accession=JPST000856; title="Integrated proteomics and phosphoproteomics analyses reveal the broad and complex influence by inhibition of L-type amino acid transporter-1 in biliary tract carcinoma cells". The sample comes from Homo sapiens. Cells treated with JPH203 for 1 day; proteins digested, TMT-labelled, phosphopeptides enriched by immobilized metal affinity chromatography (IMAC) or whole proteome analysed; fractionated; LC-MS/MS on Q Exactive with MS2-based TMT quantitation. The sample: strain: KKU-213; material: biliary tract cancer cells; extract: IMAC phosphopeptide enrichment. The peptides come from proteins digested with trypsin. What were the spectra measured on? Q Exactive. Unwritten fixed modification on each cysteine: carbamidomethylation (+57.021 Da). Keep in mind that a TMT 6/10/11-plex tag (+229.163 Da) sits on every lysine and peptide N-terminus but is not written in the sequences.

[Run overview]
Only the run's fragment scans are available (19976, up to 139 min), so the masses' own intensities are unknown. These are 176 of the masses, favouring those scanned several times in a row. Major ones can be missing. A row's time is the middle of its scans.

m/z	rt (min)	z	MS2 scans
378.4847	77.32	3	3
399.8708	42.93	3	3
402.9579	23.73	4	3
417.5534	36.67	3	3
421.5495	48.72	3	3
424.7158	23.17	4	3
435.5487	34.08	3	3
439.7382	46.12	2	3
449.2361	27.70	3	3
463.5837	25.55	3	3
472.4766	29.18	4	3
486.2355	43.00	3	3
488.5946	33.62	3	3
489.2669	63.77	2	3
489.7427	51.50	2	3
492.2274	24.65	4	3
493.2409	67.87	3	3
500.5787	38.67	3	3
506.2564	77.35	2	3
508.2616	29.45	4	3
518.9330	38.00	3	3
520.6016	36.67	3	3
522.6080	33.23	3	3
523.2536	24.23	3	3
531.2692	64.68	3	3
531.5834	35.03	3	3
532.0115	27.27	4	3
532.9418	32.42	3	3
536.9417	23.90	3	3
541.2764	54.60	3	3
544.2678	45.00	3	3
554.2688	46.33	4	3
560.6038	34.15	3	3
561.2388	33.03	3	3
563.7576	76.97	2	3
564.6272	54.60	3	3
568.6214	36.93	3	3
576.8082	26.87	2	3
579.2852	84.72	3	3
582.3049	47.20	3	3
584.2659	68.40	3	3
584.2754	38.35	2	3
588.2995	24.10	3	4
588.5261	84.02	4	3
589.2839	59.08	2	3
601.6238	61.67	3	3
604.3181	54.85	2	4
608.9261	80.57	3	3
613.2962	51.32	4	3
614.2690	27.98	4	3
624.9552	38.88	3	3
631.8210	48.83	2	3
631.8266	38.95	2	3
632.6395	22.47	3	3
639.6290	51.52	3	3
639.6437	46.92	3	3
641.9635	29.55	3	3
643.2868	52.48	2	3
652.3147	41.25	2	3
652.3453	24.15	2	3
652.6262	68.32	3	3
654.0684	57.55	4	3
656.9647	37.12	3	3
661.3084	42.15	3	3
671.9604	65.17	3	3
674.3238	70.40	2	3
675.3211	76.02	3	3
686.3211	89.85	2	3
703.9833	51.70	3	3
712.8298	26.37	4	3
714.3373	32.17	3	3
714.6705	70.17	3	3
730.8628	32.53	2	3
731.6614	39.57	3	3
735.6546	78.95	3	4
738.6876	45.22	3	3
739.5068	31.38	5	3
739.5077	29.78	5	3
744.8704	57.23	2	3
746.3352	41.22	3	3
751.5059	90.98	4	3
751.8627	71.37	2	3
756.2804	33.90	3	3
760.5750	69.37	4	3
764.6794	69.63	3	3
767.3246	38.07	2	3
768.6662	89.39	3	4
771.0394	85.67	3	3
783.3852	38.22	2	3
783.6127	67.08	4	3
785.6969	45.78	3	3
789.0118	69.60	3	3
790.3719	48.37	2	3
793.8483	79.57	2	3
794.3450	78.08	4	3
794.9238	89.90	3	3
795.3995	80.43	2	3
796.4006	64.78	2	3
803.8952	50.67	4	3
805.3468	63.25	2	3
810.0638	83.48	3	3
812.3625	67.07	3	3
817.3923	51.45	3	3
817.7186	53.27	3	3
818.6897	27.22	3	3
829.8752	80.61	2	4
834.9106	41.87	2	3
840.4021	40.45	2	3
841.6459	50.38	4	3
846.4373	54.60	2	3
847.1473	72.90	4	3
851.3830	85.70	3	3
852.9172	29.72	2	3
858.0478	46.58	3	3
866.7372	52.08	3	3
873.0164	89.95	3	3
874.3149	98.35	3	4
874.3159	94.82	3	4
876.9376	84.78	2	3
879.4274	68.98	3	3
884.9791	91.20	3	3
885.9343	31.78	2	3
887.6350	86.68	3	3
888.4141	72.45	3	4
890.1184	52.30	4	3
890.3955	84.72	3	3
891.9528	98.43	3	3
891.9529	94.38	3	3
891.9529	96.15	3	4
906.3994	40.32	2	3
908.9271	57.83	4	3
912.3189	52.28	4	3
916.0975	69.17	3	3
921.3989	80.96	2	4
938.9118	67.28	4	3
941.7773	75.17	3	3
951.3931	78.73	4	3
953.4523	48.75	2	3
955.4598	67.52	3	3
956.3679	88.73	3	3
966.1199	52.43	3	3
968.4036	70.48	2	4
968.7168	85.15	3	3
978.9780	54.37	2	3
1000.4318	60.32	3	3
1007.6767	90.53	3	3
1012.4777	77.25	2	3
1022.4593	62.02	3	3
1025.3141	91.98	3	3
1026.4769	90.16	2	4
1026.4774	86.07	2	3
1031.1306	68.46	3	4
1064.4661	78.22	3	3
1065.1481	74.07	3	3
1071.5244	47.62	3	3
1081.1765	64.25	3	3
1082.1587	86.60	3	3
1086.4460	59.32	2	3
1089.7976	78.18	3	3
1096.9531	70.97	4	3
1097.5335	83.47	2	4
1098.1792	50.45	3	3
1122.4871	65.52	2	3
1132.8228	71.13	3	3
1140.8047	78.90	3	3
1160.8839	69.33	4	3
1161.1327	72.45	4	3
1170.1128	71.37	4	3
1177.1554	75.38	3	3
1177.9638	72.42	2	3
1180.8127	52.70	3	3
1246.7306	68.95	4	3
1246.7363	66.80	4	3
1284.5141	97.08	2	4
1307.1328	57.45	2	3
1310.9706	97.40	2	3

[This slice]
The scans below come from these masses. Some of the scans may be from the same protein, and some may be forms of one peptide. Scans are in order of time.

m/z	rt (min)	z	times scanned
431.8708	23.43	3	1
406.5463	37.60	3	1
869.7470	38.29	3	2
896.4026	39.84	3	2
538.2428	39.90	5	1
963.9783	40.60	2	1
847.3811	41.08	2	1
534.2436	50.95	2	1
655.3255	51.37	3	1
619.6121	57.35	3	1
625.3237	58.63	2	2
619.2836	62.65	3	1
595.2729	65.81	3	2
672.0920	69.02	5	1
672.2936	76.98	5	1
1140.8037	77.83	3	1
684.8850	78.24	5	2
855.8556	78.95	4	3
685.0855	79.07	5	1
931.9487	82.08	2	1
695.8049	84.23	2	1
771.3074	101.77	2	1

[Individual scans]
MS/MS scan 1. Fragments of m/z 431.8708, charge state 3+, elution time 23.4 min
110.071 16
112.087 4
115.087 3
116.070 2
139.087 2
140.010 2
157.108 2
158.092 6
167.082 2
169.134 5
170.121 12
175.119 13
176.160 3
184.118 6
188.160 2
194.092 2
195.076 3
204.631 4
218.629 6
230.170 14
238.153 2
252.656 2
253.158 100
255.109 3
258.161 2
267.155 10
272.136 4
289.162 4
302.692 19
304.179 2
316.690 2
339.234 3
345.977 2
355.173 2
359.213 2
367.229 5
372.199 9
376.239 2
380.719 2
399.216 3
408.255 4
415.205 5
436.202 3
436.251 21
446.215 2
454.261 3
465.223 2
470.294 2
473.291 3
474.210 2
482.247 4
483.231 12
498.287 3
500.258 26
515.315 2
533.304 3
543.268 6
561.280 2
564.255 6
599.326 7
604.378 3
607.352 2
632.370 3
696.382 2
Ions assigned:
y1 175.12
y2 289.16
y3 436.20
y4 564.26
b1 367.23
b1^2 184.12
y1-H2O 157.11
y1-NH3 158.09
y2-NH3 272.14
y3-CH4SO 372.20
y4-CH4SO 500.26
y5-CH4SO 599.33
y6-CH4SO 696.38
y7-H3PO4^2 415.21
b2-H3PO4 436.25
b2-H3PO4^2 218.63
b3-H3PO4 533.30
b3-H3PO4^2 267.16
b4-H3PO4 632.37
b4-H3PO4^2 316.69
b5-H3PO4^2 380.72
a1 339.23
precursor-H3PO4^3 399.22
immonium H 110.07
immonium R-NH3 112.09
cleaved tag 230.17
Candidate: HS(ph)PVQM(ox)NR - 0.99
Source protein: F-BAR domain only protein 2 (FCHO2, Q0JRZ9)

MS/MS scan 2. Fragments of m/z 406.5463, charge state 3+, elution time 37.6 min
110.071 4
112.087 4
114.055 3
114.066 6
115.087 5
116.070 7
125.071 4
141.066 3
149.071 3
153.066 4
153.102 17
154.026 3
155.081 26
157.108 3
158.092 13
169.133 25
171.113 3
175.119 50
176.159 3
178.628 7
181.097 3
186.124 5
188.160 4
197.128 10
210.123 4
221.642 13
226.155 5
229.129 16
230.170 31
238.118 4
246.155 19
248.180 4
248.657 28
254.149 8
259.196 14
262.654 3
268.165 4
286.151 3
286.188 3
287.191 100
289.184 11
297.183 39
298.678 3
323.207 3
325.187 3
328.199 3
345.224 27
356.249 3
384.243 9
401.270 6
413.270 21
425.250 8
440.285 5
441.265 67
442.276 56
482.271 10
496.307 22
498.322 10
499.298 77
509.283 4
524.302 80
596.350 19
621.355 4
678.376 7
Ions assigned:
y1 175.12
y2 246.16
y3 345.22
y4 442.28
y4^2 221.64
y5 499.30
y6 596.35
y6^2 298.68
b1 287.19
b2 384.24
b3 441.27
y1-H2O 157.11
y1-NH3 158.09
y2-NH3 229.13
y3-NH3 328.20
y4-NH3 425.25
y5-NH3 482.27
b4-H3PO4 524.30
b5-H3PO4 621.36
b6-H3PO4 678.38
a1 259.20
a2 356.25
a3 413.27
int(PG) 155.08
int(PV-CO) 169.13
int(VA) 171.11
int(PV) 197.13
int(GPV) 254.15
int(PVA) 268.17
int(GPVA) 325.19
immonium R-NH3 112.09
cleaved tag 230.17
Candidate: GPGT(ph)PGPVAR - 0.99
Source protein: ADP-ribosylation factor-like protein 6-interacting protein 6 (ARL6IP6, Q8N6S5)

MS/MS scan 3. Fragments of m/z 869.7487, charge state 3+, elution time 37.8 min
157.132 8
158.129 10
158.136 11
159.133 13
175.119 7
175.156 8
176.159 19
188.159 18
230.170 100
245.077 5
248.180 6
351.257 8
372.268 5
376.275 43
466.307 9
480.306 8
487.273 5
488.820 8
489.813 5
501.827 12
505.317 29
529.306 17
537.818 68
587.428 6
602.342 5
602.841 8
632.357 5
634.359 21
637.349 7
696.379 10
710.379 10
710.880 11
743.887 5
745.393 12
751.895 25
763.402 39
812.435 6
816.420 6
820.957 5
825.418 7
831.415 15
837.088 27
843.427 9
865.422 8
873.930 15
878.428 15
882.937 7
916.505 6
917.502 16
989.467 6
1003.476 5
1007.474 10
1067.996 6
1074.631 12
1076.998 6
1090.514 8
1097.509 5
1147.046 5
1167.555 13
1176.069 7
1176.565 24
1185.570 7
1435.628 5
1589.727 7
Ions assigned:
y1 376.28
y2 505.32
y3 634.36
y4 763.40
y5 878.43
y6 1007.47
b1 587.43
b2^2 372.27
b4^2 480.31
b5 1074.63
b5^2 537.82
b6^2 602.34
b8^2 710.38
y4-H2O 745.39
y6-H2O 989.47
y7-H3PO4 1090.51
y10-H3PO4 1435.63
b5-NH3^2 529.31
b7-NH3^2 637.35
b9-H3PO4^2 751.90
b10-H3PO4^2 816.42
b11-H3PO4^2 873.93
precursor-H3PO4^3 837.09
int(ED) 245.08
cleaved tag 230.17
b6^2 M+1 602.84
b8^2 M+1 710.88
Candidate: KRSEDESET(ph)EDEEEK - 0.98
Source protein: DNA replication licensing factor MCM3 (MCM3, P25205)

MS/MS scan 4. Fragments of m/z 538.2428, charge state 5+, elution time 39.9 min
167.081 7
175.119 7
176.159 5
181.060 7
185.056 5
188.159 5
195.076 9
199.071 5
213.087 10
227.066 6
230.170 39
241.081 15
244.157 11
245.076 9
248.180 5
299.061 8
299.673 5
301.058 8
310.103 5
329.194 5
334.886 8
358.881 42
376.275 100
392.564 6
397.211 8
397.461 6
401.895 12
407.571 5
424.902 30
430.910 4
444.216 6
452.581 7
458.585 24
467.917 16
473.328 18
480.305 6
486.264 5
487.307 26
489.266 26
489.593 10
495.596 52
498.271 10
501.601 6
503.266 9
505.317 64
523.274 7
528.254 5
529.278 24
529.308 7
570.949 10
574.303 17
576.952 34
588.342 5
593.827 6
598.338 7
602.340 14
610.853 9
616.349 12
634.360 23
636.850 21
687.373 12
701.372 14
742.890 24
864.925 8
Compared with scan 3, the neutral mass is about 79.95 Da heavier. Shared peaks include scan 3's b4^2, b6^2, y1, y2 and y3.
Ions assigned:
y1 376.28
y2 505.32
y3 634.36
b4^2 480.31
b5^3 358.88
b6^2 602.34
b6^3 401.90
y2-H2O 487.31
y2-H2O^2 244.16
y3-H2O 616.35
b5-NH3^2 529.31
b6-NH3^2 593.83
b7-H3PO4^2 636.85
b8-H3PO4^2 701.37
cleaved tag 230.17
Candidate: KRSEDES(ph)ET(ph)EDEEEK - 0.99
Source protein: DNA replication licensing factor MCM3 (MCM3, P25205)

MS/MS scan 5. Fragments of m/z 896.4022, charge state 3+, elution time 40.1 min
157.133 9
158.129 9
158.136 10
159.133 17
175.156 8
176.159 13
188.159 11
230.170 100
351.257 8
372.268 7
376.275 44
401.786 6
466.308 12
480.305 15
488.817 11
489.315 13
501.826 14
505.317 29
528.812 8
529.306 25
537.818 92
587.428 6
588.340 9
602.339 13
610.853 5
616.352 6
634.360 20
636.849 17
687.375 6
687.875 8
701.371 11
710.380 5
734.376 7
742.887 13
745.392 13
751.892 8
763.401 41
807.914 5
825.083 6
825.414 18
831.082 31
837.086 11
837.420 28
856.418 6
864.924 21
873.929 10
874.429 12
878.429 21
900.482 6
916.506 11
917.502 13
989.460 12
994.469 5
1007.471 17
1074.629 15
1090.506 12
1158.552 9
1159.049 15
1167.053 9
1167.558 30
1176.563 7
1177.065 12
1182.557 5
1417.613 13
The same neutral mass as scan 4, at another charge and at about the same time. Recurring here: that scan's b4^2, b6^2, y1, y2 and y3.
Ions assigned:
y1 376.28
y2 505.32
y3 634.36
y4 763.40
y5 878.43
y6 1007.47
b1 587.43
b2^2 372.27
b4^2 480.31
b5 1074.63
b5^2 537.82
b6^2 602.34
y3-H2O 616.35
y4-H2O 745.39
y6-H2O 989.46
y7-H3PO4 1090.51
b5-H2O^2 528.81
b5-NH3^2 529.31
b7-H3PO4^2 636.85
b8-H3PO4^2 701.37
cleaved tag 230.17
Candidate: KRSEDES(ph)ET(ph)EDEEEK - 0.99
Source protein: DNA replication licensing factor MCM3 (MCM3, P25205)

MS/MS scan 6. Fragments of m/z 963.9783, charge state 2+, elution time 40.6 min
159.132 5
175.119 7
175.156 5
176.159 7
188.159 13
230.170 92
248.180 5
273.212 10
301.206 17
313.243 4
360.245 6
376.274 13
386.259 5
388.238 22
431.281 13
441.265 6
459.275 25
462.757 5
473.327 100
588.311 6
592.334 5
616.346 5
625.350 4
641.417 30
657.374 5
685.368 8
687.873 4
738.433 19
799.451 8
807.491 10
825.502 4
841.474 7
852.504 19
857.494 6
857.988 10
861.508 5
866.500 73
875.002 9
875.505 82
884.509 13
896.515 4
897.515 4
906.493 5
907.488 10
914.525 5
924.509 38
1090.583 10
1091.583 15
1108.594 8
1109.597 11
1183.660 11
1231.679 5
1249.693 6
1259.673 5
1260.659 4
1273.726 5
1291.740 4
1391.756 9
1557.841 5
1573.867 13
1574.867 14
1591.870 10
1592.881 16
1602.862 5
Ions assigned:
y1 376.27
y2 473.33
y4 641.42
b1 301.21
b2 388.24
b3 459.28
b5 685.37
b6 841.47
y6-H3PO4 807.49
b3-H2O 441.27
b7-H3PO4 924.51
b7-H3PO4^2 462.76
a1 273.21
a2 360.25
a3 431.28
a5 657.37
cleaved tag 230.17
Candidate: ASAPERT(ph)PS(ph)PAPK - 0.99
Source protein: Putative methyltransferase NSUN5C (NSUN5P2, Q63ZY6) (or a close relative)

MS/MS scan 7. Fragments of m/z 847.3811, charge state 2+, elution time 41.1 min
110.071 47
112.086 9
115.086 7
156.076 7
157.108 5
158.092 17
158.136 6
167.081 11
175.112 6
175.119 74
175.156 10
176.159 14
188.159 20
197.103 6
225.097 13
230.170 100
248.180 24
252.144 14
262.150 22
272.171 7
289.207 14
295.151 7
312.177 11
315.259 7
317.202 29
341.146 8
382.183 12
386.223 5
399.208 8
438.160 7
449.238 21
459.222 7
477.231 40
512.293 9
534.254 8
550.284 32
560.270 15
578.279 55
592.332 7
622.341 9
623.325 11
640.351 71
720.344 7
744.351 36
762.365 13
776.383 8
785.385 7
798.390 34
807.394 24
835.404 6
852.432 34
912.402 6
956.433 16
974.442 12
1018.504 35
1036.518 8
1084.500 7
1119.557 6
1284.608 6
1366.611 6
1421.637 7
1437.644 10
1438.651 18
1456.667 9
Ions assigned:
y1 175.12
y2 312.18
y3 399.21
y4 512.29
y5 640.35
y7 852.43
b1 317.20
b2 477.23
b3 578.28
y1-H2O 157.11
y1-NH3 158.09
y2-NH3 295.15
y3-NH3 382.18
y5-H2O 622.34
y5-NH3 623.33
y7-NH3 835.40
y9-H3PO4 1018.50
y10-H3PO4 1119.56
b2-H2O 459.22
b3-H2O 560.27
b5-H3PO4 744.35
b7-H3PO4 956.43
b8-H3PO4 1084.50
b10-H3PO4 1284.61
a1 289.21
a2 449.24
a3 550.28
precursor-H3PO4^2 798.39
int(SH-CO) 197.10
int(SH) 225.10
int(PDQ) 341.15
immonium H 110.07
immonium R-NH3 112.09
cleaved tag 230.17
Candidate: SCTPS(ph)PDQISHR - 0.98
Source protein: Zinc finger CCCH-type antiviral protein 1 (ZC3HAV1, Q7Z2W4)

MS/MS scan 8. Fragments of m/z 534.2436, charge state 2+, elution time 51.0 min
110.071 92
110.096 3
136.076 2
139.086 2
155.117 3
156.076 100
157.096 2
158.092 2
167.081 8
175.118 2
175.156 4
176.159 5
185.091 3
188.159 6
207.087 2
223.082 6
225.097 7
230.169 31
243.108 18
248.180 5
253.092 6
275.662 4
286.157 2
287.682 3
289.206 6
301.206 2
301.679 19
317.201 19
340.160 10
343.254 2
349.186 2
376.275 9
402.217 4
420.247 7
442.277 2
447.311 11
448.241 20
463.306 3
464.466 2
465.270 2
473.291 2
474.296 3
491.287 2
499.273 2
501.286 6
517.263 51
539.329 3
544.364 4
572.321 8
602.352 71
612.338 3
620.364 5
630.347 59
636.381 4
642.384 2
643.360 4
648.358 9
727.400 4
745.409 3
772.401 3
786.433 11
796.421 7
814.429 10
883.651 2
Ions assigned:
y1 156.08
y2 243.11
y3 340.16
b1 317.20
b2 448.24
y2-H2O 225.10
b3-H3PO4 517.26
b4-H3PO4 630.35
b5-H3PO4 727.40
b6-H3PO4 814.43
a1 289.21
a2 420.25
int(PS-CO) 157.10
int(PS-H2O) 167.08
int(PS) 185.09
immonium H 110.07
cleaved tag 230.17
Candidate: SMS(ph)LPSH - 0.98
Source protein: Transmembrane gamma-carboxyglutamic acid protein 4 (PRRG4, Q9BZD6)

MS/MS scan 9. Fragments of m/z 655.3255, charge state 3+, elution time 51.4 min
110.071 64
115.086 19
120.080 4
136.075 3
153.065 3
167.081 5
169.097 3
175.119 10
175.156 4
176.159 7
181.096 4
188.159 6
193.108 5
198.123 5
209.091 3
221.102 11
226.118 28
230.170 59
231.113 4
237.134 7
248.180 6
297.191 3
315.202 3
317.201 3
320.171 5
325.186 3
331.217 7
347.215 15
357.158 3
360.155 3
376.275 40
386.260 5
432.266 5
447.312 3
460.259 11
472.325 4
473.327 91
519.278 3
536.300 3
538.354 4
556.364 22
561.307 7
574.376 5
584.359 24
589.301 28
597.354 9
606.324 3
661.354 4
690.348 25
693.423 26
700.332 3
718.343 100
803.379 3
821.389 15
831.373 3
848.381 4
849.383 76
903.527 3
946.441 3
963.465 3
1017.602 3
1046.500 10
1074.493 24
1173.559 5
Ions assigned:
y1 376.28
y2 473.33
b1 331.22
b2 460.26
b3 589.30
b4 718.34
b5 849.38
b6 946.44
b7 1074.49
b8 1173.56
y3-H3PO4 556.36
y4-H3PO4 693.42
y4-H3PO4^2 347.22
y7-H3PO4 1017.60
b4-H2O 700.33
b5-H2O 831.37
a2 432.27
a3 561.31
a4 690.35
a5 821.39
a7 1046.50
int(PQ-CO) 198.12
int(PQ) 226.12
int(VH) 237.13
int(PQV) 325.19
int(MPQ) 357.16
immonium H 110.07
cleaved tag 230.17
Candidate: TEEEMPQVHT(ph)PK - 0.99
Source protein: DNA replication licensing factor MCM3 (MCM3, P25205)

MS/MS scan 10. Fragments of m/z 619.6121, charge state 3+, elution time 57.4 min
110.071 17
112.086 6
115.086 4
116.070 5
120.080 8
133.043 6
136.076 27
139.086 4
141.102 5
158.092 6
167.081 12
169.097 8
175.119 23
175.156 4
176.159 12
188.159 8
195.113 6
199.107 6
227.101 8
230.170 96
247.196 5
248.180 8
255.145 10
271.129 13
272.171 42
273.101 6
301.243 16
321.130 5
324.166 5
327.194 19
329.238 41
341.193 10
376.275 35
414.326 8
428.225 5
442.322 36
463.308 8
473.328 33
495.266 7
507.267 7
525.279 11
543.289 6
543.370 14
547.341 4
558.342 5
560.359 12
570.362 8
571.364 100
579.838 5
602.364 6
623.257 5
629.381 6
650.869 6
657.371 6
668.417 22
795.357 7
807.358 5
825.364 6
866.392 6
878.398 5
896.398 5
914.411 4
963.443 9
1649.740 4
Ions assigned:
y1 175.12
y2 272.17
y5 623.26
b1 329.24
b2 442.32
b3 571.36
b4 668.42
y1-NH3 158.09
y2-NH3 255.15
y3-H3PO4 341.19
y4-H3PO4 428.23
y5-H3PO4 525.28
a1 301.24
a2 414.33
a3 543.37
int(PA-CO) 141.10
int(PA) 169.10
int(PP) 195.11
int(EP-CO) 199.11
int(EP) 227.10
immonium R-NH3 112.09
immonium C(cam) 133.04
cleaved tag 230.17
Candidate: VIEPPAAS(ph)CPSS(ph)PR - 0.95
Source protein: Ral guanine nucleotide dissociation stimulator-like 3 (RGL3, Q3MIN7)

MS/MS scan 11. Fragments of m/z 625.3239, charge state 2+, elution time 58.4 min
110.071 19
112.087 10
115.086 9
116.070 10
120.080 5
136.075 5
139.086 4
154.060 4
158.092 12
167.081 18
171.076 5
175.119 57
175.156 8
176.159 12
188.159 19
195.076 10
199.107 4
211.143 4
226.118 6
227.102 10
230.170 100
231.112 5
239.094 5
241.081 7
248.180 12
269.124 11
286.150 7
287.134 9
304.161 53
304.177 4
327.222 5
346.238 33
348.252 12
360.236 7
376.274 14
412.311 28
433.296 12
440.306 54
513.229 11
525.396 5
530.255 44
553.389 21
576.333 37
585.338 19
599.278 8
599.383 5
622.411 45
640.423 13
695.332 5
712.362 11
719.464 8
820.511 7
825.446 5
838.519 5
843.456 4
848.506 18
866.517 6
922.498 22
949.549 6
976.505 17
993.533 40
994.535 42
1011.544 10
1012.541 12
Ions assigned:
y1 175.12
y2 304.16
y4 530.26
b1 327.22
b2 440.31
b3 553.39
y1-NH3 158.09
y2-H2O 286.15
y2-NH3 287.13
y4-NH3 513.23
y5-H3PO4 599.28
y6-H3PO4 712.36
y7-H3PO4 825.45
b4-H3PO4 622.41
b5-H3PO4 719.46
b6-H3PO4 848.51
a2 412.31
a3 525.40
precursor-H3PO4^2 576.33
int(PE-CO) 199.11
int(PE) 227.10
immonium R-NH3 112.09
cleaved tag 230.17
Candidate: PLLS(ph)PEER - 0.99
Source protein: Rho GTPase-activating protein 29 (ARHGAP29, Q52LW3)

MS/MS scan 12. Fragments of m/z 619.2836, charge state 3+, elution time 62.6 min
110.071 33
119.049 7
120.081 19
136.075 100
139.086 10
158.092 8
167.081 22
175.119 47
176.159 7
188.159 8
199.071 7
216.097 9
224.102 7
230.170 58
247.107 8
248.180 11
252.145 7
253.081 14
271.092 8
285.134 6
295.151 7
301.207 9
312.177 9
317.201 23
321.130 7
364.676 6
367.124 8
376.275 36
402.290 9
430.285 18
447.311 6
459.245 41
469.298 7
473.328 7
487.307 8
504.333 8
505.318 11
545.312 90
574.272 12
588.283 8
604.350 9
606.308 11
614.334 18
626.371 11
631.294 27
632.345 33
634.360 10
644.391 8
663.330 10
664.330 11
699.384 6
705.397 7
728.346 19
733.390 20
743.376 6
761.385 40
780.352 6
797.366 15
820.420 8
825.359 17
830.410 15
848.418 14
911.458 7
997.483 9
Ions assigned:
y1 175.12
y2 312.18
y3 459.25
y4 574.27
y5 631.29
y6 728.35
y6^2 364.68
b1 317.20
b2 430.29
b3 545.31
b4 632.35
b5 761.39
b6 848.42
y1-NH3 158.09
y2-NH3 295.15
y7-H3PO4 797.37
y9-H3PO4 997.48
b4-H2O 614.33
b5-H2O 743.38
b6-H2O 830.41
a2 402.29
a4 604.35
a5 733.39
a6 820.42
int(FH) 285.13
immonium H 110.07
immonium F 120.08
cleaved tag 230.17
Candidate: SLDSESIS(ph)PGDFHR - 0.99
Source protein: Rho GTPase-activating protein 29 (ARHGAP29, Q52LW3)

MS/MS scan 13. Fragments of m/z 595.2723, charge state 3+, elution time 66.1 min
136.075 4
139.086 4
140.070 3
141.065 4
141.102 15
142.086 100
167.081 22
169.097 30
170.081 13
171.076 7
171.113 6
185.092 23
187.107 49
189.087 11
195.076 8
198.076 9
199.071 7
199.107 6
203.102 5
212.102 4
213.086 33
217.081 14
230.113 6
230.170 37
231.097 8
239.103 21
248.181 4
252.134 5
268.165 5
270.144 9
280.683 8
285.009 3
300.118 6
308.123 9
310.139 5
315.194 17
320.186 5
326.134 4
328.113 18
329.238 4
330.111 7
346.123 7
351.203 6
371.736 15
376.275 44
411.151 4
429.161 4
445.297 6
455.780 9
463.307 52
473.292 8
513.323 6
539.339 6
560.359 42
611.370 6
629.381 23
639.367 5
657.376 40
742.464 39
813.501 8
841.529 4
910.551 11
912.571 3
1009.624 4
Ions assigned: no assignments
Candidate: none found

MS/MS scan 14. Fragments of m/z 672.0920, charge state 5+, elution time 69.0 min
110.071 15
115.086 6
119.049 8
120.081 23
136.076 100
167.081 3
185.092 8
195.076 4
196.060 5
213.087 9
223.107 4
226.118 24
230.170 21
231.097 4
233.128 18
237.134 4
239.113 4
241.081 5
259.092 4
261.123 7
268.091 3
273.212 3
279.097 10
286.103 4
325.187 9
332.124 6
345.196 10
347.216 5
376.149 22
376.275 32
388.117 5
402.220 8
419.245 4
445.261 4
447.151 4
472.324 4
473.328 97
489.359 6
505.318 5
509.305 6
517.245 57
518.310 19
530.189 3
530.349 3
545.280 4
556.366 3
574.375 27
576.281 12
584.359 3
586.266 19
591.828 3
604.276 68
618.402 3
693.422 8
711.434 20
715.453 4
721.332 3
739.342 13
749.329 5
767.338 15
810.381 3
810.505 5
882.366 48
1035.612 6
Ions assigned:
y1 376.28
y2 473.33
y3 574.38
y4 711.43
y5 810.51
y7 1035.61
y7^2 518.31
y8^2 591.83
b1 345.20
b2 402.22
b3 517.25
b4 604.28
b5 767.34
b6 882.37
y3-H2O 556.37
y4-H2O 693.42
y4-H2O^2 347.22
y7-H2O^2 509.31
b4-H2O 586.27
b5-H2O 749.33
a4 576.28
a5 739.34
int(DP-CO) 185.09
int(DP) 213.09
int(PQ) 226.12
int(TE) 231.10
int(PY-CO) 233.13
int(VH) 237.13
int(HT) 239.11
int(EE-H2O) 241.08
int(EE) 259.09
int(PY) 261.12
int(YD) 279.10
int(PQV) 325.19
int(YDP) 376.15
immonium H 110.07
immonium F 120.08
immonium Y 136.08
cleaved tag 230.17
Candidate: DGDSYDPYDFS(ph)DTEEEM(ox)PQVHTPK - 0.50; DGDSYDPYDFSDT(ph)EEEM(ox)PQVHTPK - 0.30; DGDSYDPY(ph)DFSDTEEEM(ox)PQVHTPK - 0.20
Positional isomers that this scan does not fully resolve.
Source protein: DNA replication licensing factor MCM3 (MCM3, P25205)

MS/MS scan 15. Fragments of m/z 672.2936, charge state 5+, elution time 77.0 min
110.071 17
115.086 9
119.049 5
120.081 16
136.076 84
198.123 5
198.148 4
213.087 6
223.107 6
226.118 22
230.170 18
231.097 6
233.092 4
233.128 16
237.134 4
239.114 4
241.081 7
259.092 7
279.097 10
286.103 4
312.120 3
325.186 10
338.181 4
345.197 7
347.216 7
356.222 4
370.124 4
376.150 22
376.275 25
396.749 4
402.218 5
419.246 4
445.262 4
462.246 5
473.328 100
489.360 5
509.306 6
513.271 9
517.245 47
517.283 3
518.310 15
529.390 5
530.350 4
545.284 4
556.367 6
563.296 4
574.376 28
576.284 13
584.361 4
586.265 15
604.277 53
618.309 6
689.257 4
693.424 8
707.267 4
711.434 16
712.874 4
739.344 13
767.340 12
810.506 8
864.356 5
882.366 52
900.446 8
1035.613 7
Ions assigned:
y1 376.28
y2 473.33
y3 574.38
y4 711.43
y4^2 356.22
y5 810.51
y7 1035.61
y7^2 518.31
b1 345.20
b2 402.22
b3 517.25
b4 604.28
b5 767.34
b6 882.37
y3-H2O 556.37
y4-H2O 693.42
y4-H2O^2 347.22
y5-H2O^2 396.75
y7-H2O^2 509.31
b4-H2O 586.27
b6-H2O 864.36
a4 576.28
a5 739.34
int(PQ-CO) 198.12
int(DP) 213.09
int(PQ) 226.12
int(TE) 231.10
int(VH) 237.13
int(HT) 239.11
int(EE-H2O) 241.08
int(EE) 259.09
int(YD) 279.10
int(PQV) 325.19
int(VHT) 338.18
int(YDP) 376.15
int(PQVH) 462.25
int(PQVHT) 563.30
immonium H 110.07
immonium F 120.08
immonium Y 136.08
cleaved tag 230.17
Candidate: DGDSYDPYDFS(ph)DTEEEM(ox)PQVHTPK with an M+1 precursor - 0.50; DGDSYDPYDFSDT(ph)EEEM(ox)PQVHTPK with an M+1 precursor - 0.30; DGDSYDPY(ph)DFSDTEEEM(ox)PQVHTPK with an M+1 precursor - 0.15
Positional isomers that this scan does not fully resolve.
Source protein: DNA replication licensing factor MCM3 (MCM3, P25205)

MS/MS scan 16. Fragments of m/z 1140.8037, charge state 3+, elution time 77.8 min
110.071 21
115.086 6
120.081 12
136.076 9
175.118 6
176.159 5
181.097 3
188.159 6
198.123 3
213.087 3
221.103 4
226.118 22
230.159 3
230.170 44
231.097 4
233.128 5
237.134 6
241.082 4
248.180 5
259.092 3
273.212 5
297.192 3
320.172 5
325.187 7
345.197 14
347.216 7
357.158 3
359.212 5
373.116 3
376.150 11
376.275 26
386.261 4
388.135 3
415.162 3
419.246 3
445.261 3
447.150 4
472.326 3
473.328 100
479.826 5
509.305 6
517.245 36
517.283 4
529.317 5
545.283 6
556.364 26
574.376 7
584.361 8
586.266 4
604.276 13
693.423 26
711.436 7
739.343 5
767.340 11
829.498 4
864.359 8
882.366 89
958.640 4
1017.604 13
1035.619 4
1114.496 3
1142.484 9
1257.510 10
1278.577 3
Ions assigned:
y1 376.28
y2 473.33
b1 345.20
b3 517.25
b4 604.28
b5 767.34
b6 882.37
b8 1142.48
b9 1257.51
y3-H3PO4 556.36
y4-H3PO4 693.42
y4-H3PO4^2 347.22
y7-H3PO4 1017.60
y7-H3PO4^2 509.31
b4-H2O 586.27
b6-H2O 864.36
a5 739.34
int(PQ-CO) 198.12
int(DP) 213.09
int(PQ) 226.12
int(TE) 231.10
int(VH) 237.13
int(EE-H2O) 241.08
int(EE) 259.09
int(PQV) 325.19
int(MPQ) 357.16
int(YDP) 376.15
int(EEE) 388.14
immonium H 110.07
immonium F 120.08
immonium Y 136.08
cleaved tag 230.17
Candidate: DGDSYDPYDFS(ph)DTEEEMPQVHT(ph)PK - 0.55; DGDSYDPYDFSDT(ph)EEEMPQVHT(ph)PK - 0.40
Positional isomers that this scan does not fully resolve.
Source protein: DNA replication licensing factor MCM3 (MCM3, P25205)

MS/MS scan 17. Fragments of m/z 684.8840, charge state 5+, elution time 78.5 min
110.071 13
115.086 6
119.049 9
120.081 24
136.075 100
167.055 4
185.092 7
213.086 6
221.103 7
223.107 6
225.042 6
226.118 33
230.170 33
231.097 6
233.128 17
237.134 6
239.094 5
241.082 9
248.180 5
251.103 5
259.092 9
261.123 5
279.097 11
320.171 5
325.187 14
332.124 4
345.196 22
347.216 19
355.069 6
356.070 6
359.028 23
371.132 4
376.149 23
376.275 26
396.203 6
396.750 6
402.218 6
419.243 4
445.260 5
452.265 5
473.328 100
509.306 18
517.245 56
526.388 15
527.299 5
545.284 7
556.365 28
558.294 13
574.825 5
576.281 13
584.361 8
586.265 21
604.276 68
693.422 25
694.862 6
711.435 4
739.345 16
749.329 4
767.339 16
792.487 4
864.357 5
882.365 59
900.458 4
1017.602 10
Ions assigned:
y1 376.28
y2 473.33
y4^2 396.20
y7^2 558.29
b1 345.20
b2 402.22
b3 517.25
b4 604.28
b5 767.34
b6 882.37
y3-H3PO4 556.37
y4-H3PO4 693.42
y4-H3PO4^2 347.22
y5-H3PO4 792.49
y5-H3PO4^2 396.75
y7-H3PO4 1017.60
y7-H3PO4^2 509.31
y8-H3PO4^2 574.83
b4-H2O 586.27
b5-H2O 749.33
b6-H2O 864.36
a4 576.28
a5 739.35
int(DP-CO) 185.09
int(DP) 213.09
int(SY-CO) 223.11
int(PQ) 226.12
int(TE) 231.10
int(VH) 237.13
int(EE-H2O) 241.08
int(SY) 251.10
int(EE) 259.09
int(YD) 279.10
int(PQV) 325.19
int(YDP) 376.15
immonium H 110.07
immonium F 120.08
immonium Y 136.08
cleaved tag 230.17
Candidate: DGDSYDPY(ph)DFSDTEEEMPQVHT(ph)PK - 0.45; DGDSYDPYDFS(ph)DTEEEMPQVHT(ph)PK - 0.30; DGDSYDPYDFSDT(ph)EEEMPQVHT(ph)PK - 0.25
Positional isomers that this scan does not fully resolve.
Source protein: DNA replication licensing factor MCM3 (MCM3, P25205)

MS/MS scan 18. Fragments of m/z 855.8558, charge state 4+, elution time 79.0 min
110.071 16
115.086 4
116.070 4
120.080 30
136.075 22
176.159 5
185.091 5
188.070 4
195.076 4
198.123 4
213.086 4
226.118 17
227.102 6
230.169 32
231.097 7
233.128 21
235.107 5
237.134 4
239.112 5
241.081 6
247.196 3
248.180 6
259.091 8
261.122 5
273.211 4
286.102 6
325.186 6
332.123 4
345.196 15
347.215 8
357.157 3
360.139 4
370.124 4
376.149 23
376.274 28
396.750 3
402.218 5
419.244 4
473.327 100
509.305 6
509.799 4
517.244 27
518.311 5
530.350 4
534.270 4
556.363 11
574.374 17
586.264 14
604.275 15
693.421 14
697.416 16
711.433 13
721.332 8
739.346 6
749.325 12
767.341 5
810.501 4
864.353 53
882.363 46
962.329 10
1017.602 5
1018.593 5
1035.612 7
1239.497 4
Ions assigned:
y1 376.27
y2 473.33
y3 574.37
y4 711.43
y5 810.50
y7 1035.61
y7^2 518.31
b1 345.20
b2 402.22
b3 517.24
b4 604.28
b5 767.34
b6 882.36
y3-H2O 556.36
y4-H2O 693.42
y4-H2O^2 347.22
y5-H2O^2 396.75
y7-H2O 1017.60
y7-NH3 1018.59
y7-H2O^2 509.31
y7-NH3^2 509.80
b4-H2O 586.26
b5-H2O 749.33
b6-H2O 864.35
b9-H2O 1239.50
a5 739.35
int(DP-CO) 185.09
int(PQ-CO) 198.12
int(DP) 213.09
int(PQ) 226.12
int(EE-CO) 231.10
int(PY-CO) 233.13
int(VH) 237.13
int(HT) 239.11
int(EE-H2O) 241.08
int(EE) 259.09
int(PY) 261.12
int(PQV) 325.19
int(MPQ) 357.16
int(YDP) 376.15
immonium H 110.07
immonium F 120.08
immonium Y 136.08
cleaved tag 230.17
Candidate: DGDSYDPYDFS(ph)DT(ph)EEEMPQVHTPK - 0.55; DGDSYDPY(ph)DFS(ph)DTEEEMPQVHTPK - 0.15; DGDSYDPY(ph)DFSDT(ph)EEEMPQVHTPK - 0.10; DGDS(ph)YDPYDFS(ph)DTEEEMPQVHTPK - 0.10
Positional isomers that this scan does not fully resolve.
Source protein: DNA replication licensing factor MCM3 (MCM3, P25205)

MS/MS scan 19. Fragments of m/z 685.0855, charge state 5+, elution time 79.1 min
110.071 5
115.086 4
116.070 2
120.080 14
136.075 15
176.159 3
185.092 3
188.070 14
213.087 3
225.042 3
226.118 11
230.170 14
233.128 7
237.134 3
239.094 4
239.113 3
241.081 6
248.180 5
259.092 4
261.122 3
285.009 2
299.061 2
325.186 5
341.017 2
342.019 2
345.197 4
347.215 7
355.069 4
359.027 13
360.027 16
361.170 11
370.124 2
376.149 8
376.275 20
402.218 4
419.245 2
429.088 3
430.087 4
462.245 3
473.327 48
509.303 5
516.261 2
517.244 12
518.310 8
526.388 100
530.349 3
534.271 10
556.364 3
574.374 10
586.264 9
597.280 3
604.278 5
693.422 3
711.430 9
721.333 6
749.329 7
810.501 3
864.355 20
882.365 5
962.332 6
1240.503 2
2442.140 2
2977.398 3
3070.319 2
Ions assigned:
y1 376.28
y2 473.33
y3 574.37
y4 711.43
y5 810.50
y7^2 518.31
b1 345.20
b2 402.22
b3 517.24
b6 962.33
y3-H2O 556.36
y4-H2O 693.42
y4-H2O^2 347.22
y7-H2O^2 509.30
b4-H3PO4 586.26
b5-H3PO4 749.33
b6-H3PO4 864.36
int(DP-CO) 185.09
int(DP) 213.09
int(PQ) 226.12
int(PY-CO) 233.13
int(VH) 237.13
int(HT) 239.11
int(EE-H2O) 241.08
int(EE) 259.09
int(PY) 261.12
int(PQV) 325.19
int(YDP) 376.15
int(PQVH) 462.25
immonium H 110.07
immonium F 120.08
immonium Y 136.08
cleaved tag 230.17
Candidate: DGDS(ph)YDPYDFS(ph)DTEEEMPQVHTPK with an M+1 precursor - 0.30; DGDS(ph)YDPY(ph)DFSDTEEEMPQVHTPK with an M+1 precursor - 0.30; DGDS(ph)YDPYDFSDT(ph)EEEMPQVHTPK with an M+1 precursor - 0.15; DGDSYDPY(ph)DFS(ph)DTEEEMPQVHTPK with an M+1 precursor - 0.10
Positional isomers that this scan does not fully resolve.
Source protein: DNA replication licensing factor MCM3 (MCM3, P25205)

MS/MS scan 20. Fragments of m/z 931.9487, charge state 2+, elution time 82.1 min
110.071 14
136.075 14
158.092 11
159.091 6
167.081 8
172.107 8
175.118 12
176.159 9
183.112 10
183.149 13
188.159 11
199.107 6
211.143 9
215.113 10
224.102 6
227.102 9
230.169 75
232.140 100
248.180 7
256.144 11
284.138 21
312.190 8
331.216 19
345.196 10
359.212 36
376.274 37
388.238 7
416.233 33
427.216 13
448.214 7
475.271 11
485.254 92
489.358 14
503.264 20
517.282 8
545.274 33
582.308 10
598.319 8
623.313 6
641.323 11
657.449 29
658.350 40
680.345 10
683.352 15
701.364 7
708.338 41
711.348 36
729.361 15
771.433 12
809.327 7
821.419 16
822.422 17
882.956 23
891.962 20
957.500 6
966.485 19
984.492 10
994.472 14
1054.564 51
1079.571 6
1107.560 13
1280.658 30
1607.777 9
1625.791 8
Ions assigned:
y1 175.12
y2 232.14
y4 448.21
y6 658.35
y7 771.43
y9 1054.56
y11 1280.66
b1 359.21
b2 416.23
b5 809.33
y1-NH3 158.09
y2-NH3 215.11
y6-NH3 641.32
b3-H3PO4 485.25
b4-H3PO4 582.31
b5-H3PO4 711.35
b7-H3PO4 994.47
b8-H3PO4 1107.56
a1 331.22
a2 388.24
precursor-H3PO4^2 882.96
int(LP-CO) 183.15
int(PE-CO) 199.11
int(LP) 211.14
int(PE) 227.10
int(PW-CO) 256.14
int(PW) 284.14
int(PLT) 312.19
int(PLTD) 427.22
int(PEPWL) 623.31
immonium W 159.09
cleaved tag 230.17
Candidate: EGS(ph)PEPWLPLTDGR - 0.99
Source protein: Pleckstrin homology domain-containing family N member 1 (PLEKHN1, Q494U1)

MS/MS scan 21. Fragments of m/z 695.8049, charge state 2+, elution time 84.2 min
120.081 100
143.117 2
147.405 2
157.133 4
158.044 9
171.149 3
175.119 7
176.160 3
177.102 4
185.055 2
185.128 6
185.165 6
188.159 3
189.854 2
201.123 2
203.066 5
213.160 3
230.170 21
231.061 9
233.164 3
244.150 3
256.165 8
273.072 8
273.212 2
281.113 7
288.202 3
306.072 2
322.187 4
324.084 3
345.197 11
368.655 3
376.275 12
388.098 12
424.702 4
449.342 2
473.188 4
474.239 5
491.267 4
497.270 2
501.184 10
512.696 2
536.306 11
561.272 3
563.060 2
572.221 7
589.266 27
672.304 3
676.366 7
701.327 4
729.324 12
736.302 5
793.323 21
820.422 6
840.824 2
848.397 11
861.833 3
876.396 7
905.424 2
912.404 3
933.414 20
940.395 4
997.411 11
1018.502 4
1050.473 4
Ions assigned:
y2 281.11
b1 345.20
b2 474.24
b3 589.27
b4 736.30
b5 793.32
b6 940.40
b7 997.41
b4-CH4SO 672.30
b5-CH4SO 729.32
b6-CH4SO 876.40
b7-CH4SO 933.41
a3 561.27
immonium F 120.08
cleaved tag 230.17
Candidate: DEDM(ox)GFGLFD - 0.99
Source protein: Putative ribosomal protein uL10-like (RPLP0P6, Q8NHW5) (or a close relative)

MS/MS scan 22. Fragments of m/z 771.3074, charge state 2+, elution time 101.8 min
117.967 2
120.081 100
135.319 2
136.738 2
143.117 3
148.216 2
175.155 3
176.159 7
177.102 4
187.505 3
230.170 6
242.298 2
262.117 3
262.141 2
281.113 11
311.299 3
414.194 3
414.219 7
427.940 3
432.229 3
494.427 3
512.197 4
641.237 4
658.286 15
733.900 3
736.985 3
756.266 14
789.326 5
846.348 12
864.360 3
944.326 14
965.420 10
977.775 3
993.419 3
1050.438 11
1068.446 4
Ions assigned:
y2 281.11
b2 512.20
b3 641.24
b4 756.27
b6 944.33
b2-H3PO4 414.22
b4-H3PO4 658.29
b5-H3PO4 789.33
b6-H3PO4 846.35
b7-H3PO4 993.42
b8-H3PO4 1050.44
int(GFG) 262.12
immonium F 120.08
cleaved tag 230.17
Candidate: S(ph)DEDMGFGLFD - 0.99
Source protein: Putative ribosomal protein uL10-like (RPLP0P6, Q8NHW5) (or a close relative)

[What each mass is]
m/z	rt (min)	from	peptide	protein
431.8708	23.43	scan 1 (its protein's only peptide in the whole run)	HS(ph)PVQM(ox)NR	FCHO2 (rests on one peptide)
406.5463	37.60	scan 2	GPGT(ph)PGPVAR	ARL6IP6
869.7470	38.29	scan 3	KRSEDESET(ph)EDEEEK	MCM3
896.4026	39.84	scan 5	KRSEDES(ph)ET(ph)EDEEEK	MCM3
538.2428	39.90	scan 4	KRSEDES(ph)ET(ph)EDEEEK	MCM3
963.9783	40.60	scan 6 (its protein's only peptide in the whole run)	ASAPERT(ph)PS(ph)PAPK	NSUN5P2 (or a close relative) (rests on one peptide)
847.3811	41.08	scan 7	SCTPS(ph)PDQISHR	ZC3HAV1
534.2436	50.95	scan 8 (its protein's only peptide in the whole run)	SMS(ph)LPSH	PRRG4 (rests on one peptide)
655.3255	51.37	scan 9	TEEEMPQVHT(ph)PK	MCM3
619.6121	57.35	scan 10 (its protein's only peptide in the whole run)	VIEPPAAS(ph)CPSS(ph)PR	RGL3 (rests on one peptide)
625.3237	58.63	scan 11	PLLS(ph)PEER	ARHGAP29
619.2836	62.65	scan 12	SLDSESIS(ph)PGDFHR	ARHGAP29
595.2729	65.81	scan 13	not assigned	-
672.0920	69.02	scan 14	DGDSYDPYDFS(ph)DTEEEM(ox)PQVHTPK (site uncertain)	MCM3
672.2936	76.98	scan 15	DGDSYDPYDFS(ph)DTEEEM(ox)PQVHTPK with an M+1 precursor (site uncertain)	MCM3
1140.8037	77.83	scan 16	DGDSYDPYDFS(ph)DTEEEMPQVHT(ph)PK (site uncertain)	MCM3
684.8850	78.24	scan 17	DGDSYDPY(ph)DFSDTEEEMPQVHT(ph)PK (site uncertain)	MCM3
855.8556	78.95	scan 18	DGDSYDPYDFS(ph)DT(ph)EEEMPQVHTPK (site uncertain)	MCM3
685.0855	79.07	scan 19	DGDS(ph)YDPYDFS(ph)DTEEEMPQVHTPK with an M+1 precursor (site uncertain)	MCM3
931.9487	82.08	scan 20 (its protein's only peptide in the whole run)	EGS(ph)PEPWLPLTDGR	PLEKHN1 (rests on one peptide)
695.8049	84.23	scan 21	DEDM(ox)GFGLFD	RPLP0P6 (or a close relative)
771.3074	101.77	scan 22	S(ph)DEDMGFGLFD	RPLP0P6 (or a close relative)

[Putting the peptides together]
- Scans 3, 4, 5, 9, 14, 15, 16, 17, 18 and 19: 3 peptides of DNA replication licensing factor MCM3 (MCM3, P25205). These scans cover residues 666-680 and 701-724 of its 808 residues.
- Scans 11 and 12: 2 peptides of Rho GTPase-activating protein 29 (ARHGAP29, Q52LW3). These scans cover residues 552-565 and 910-917 of its 1261 residues.
- Scans 21 and 22: 2 peptides of Putative ribosomal protein uL10-like (RPLP0P6, Q8NHW5). These scans cover residues 307-317 of its 317 residues. Each could also come from a close relative.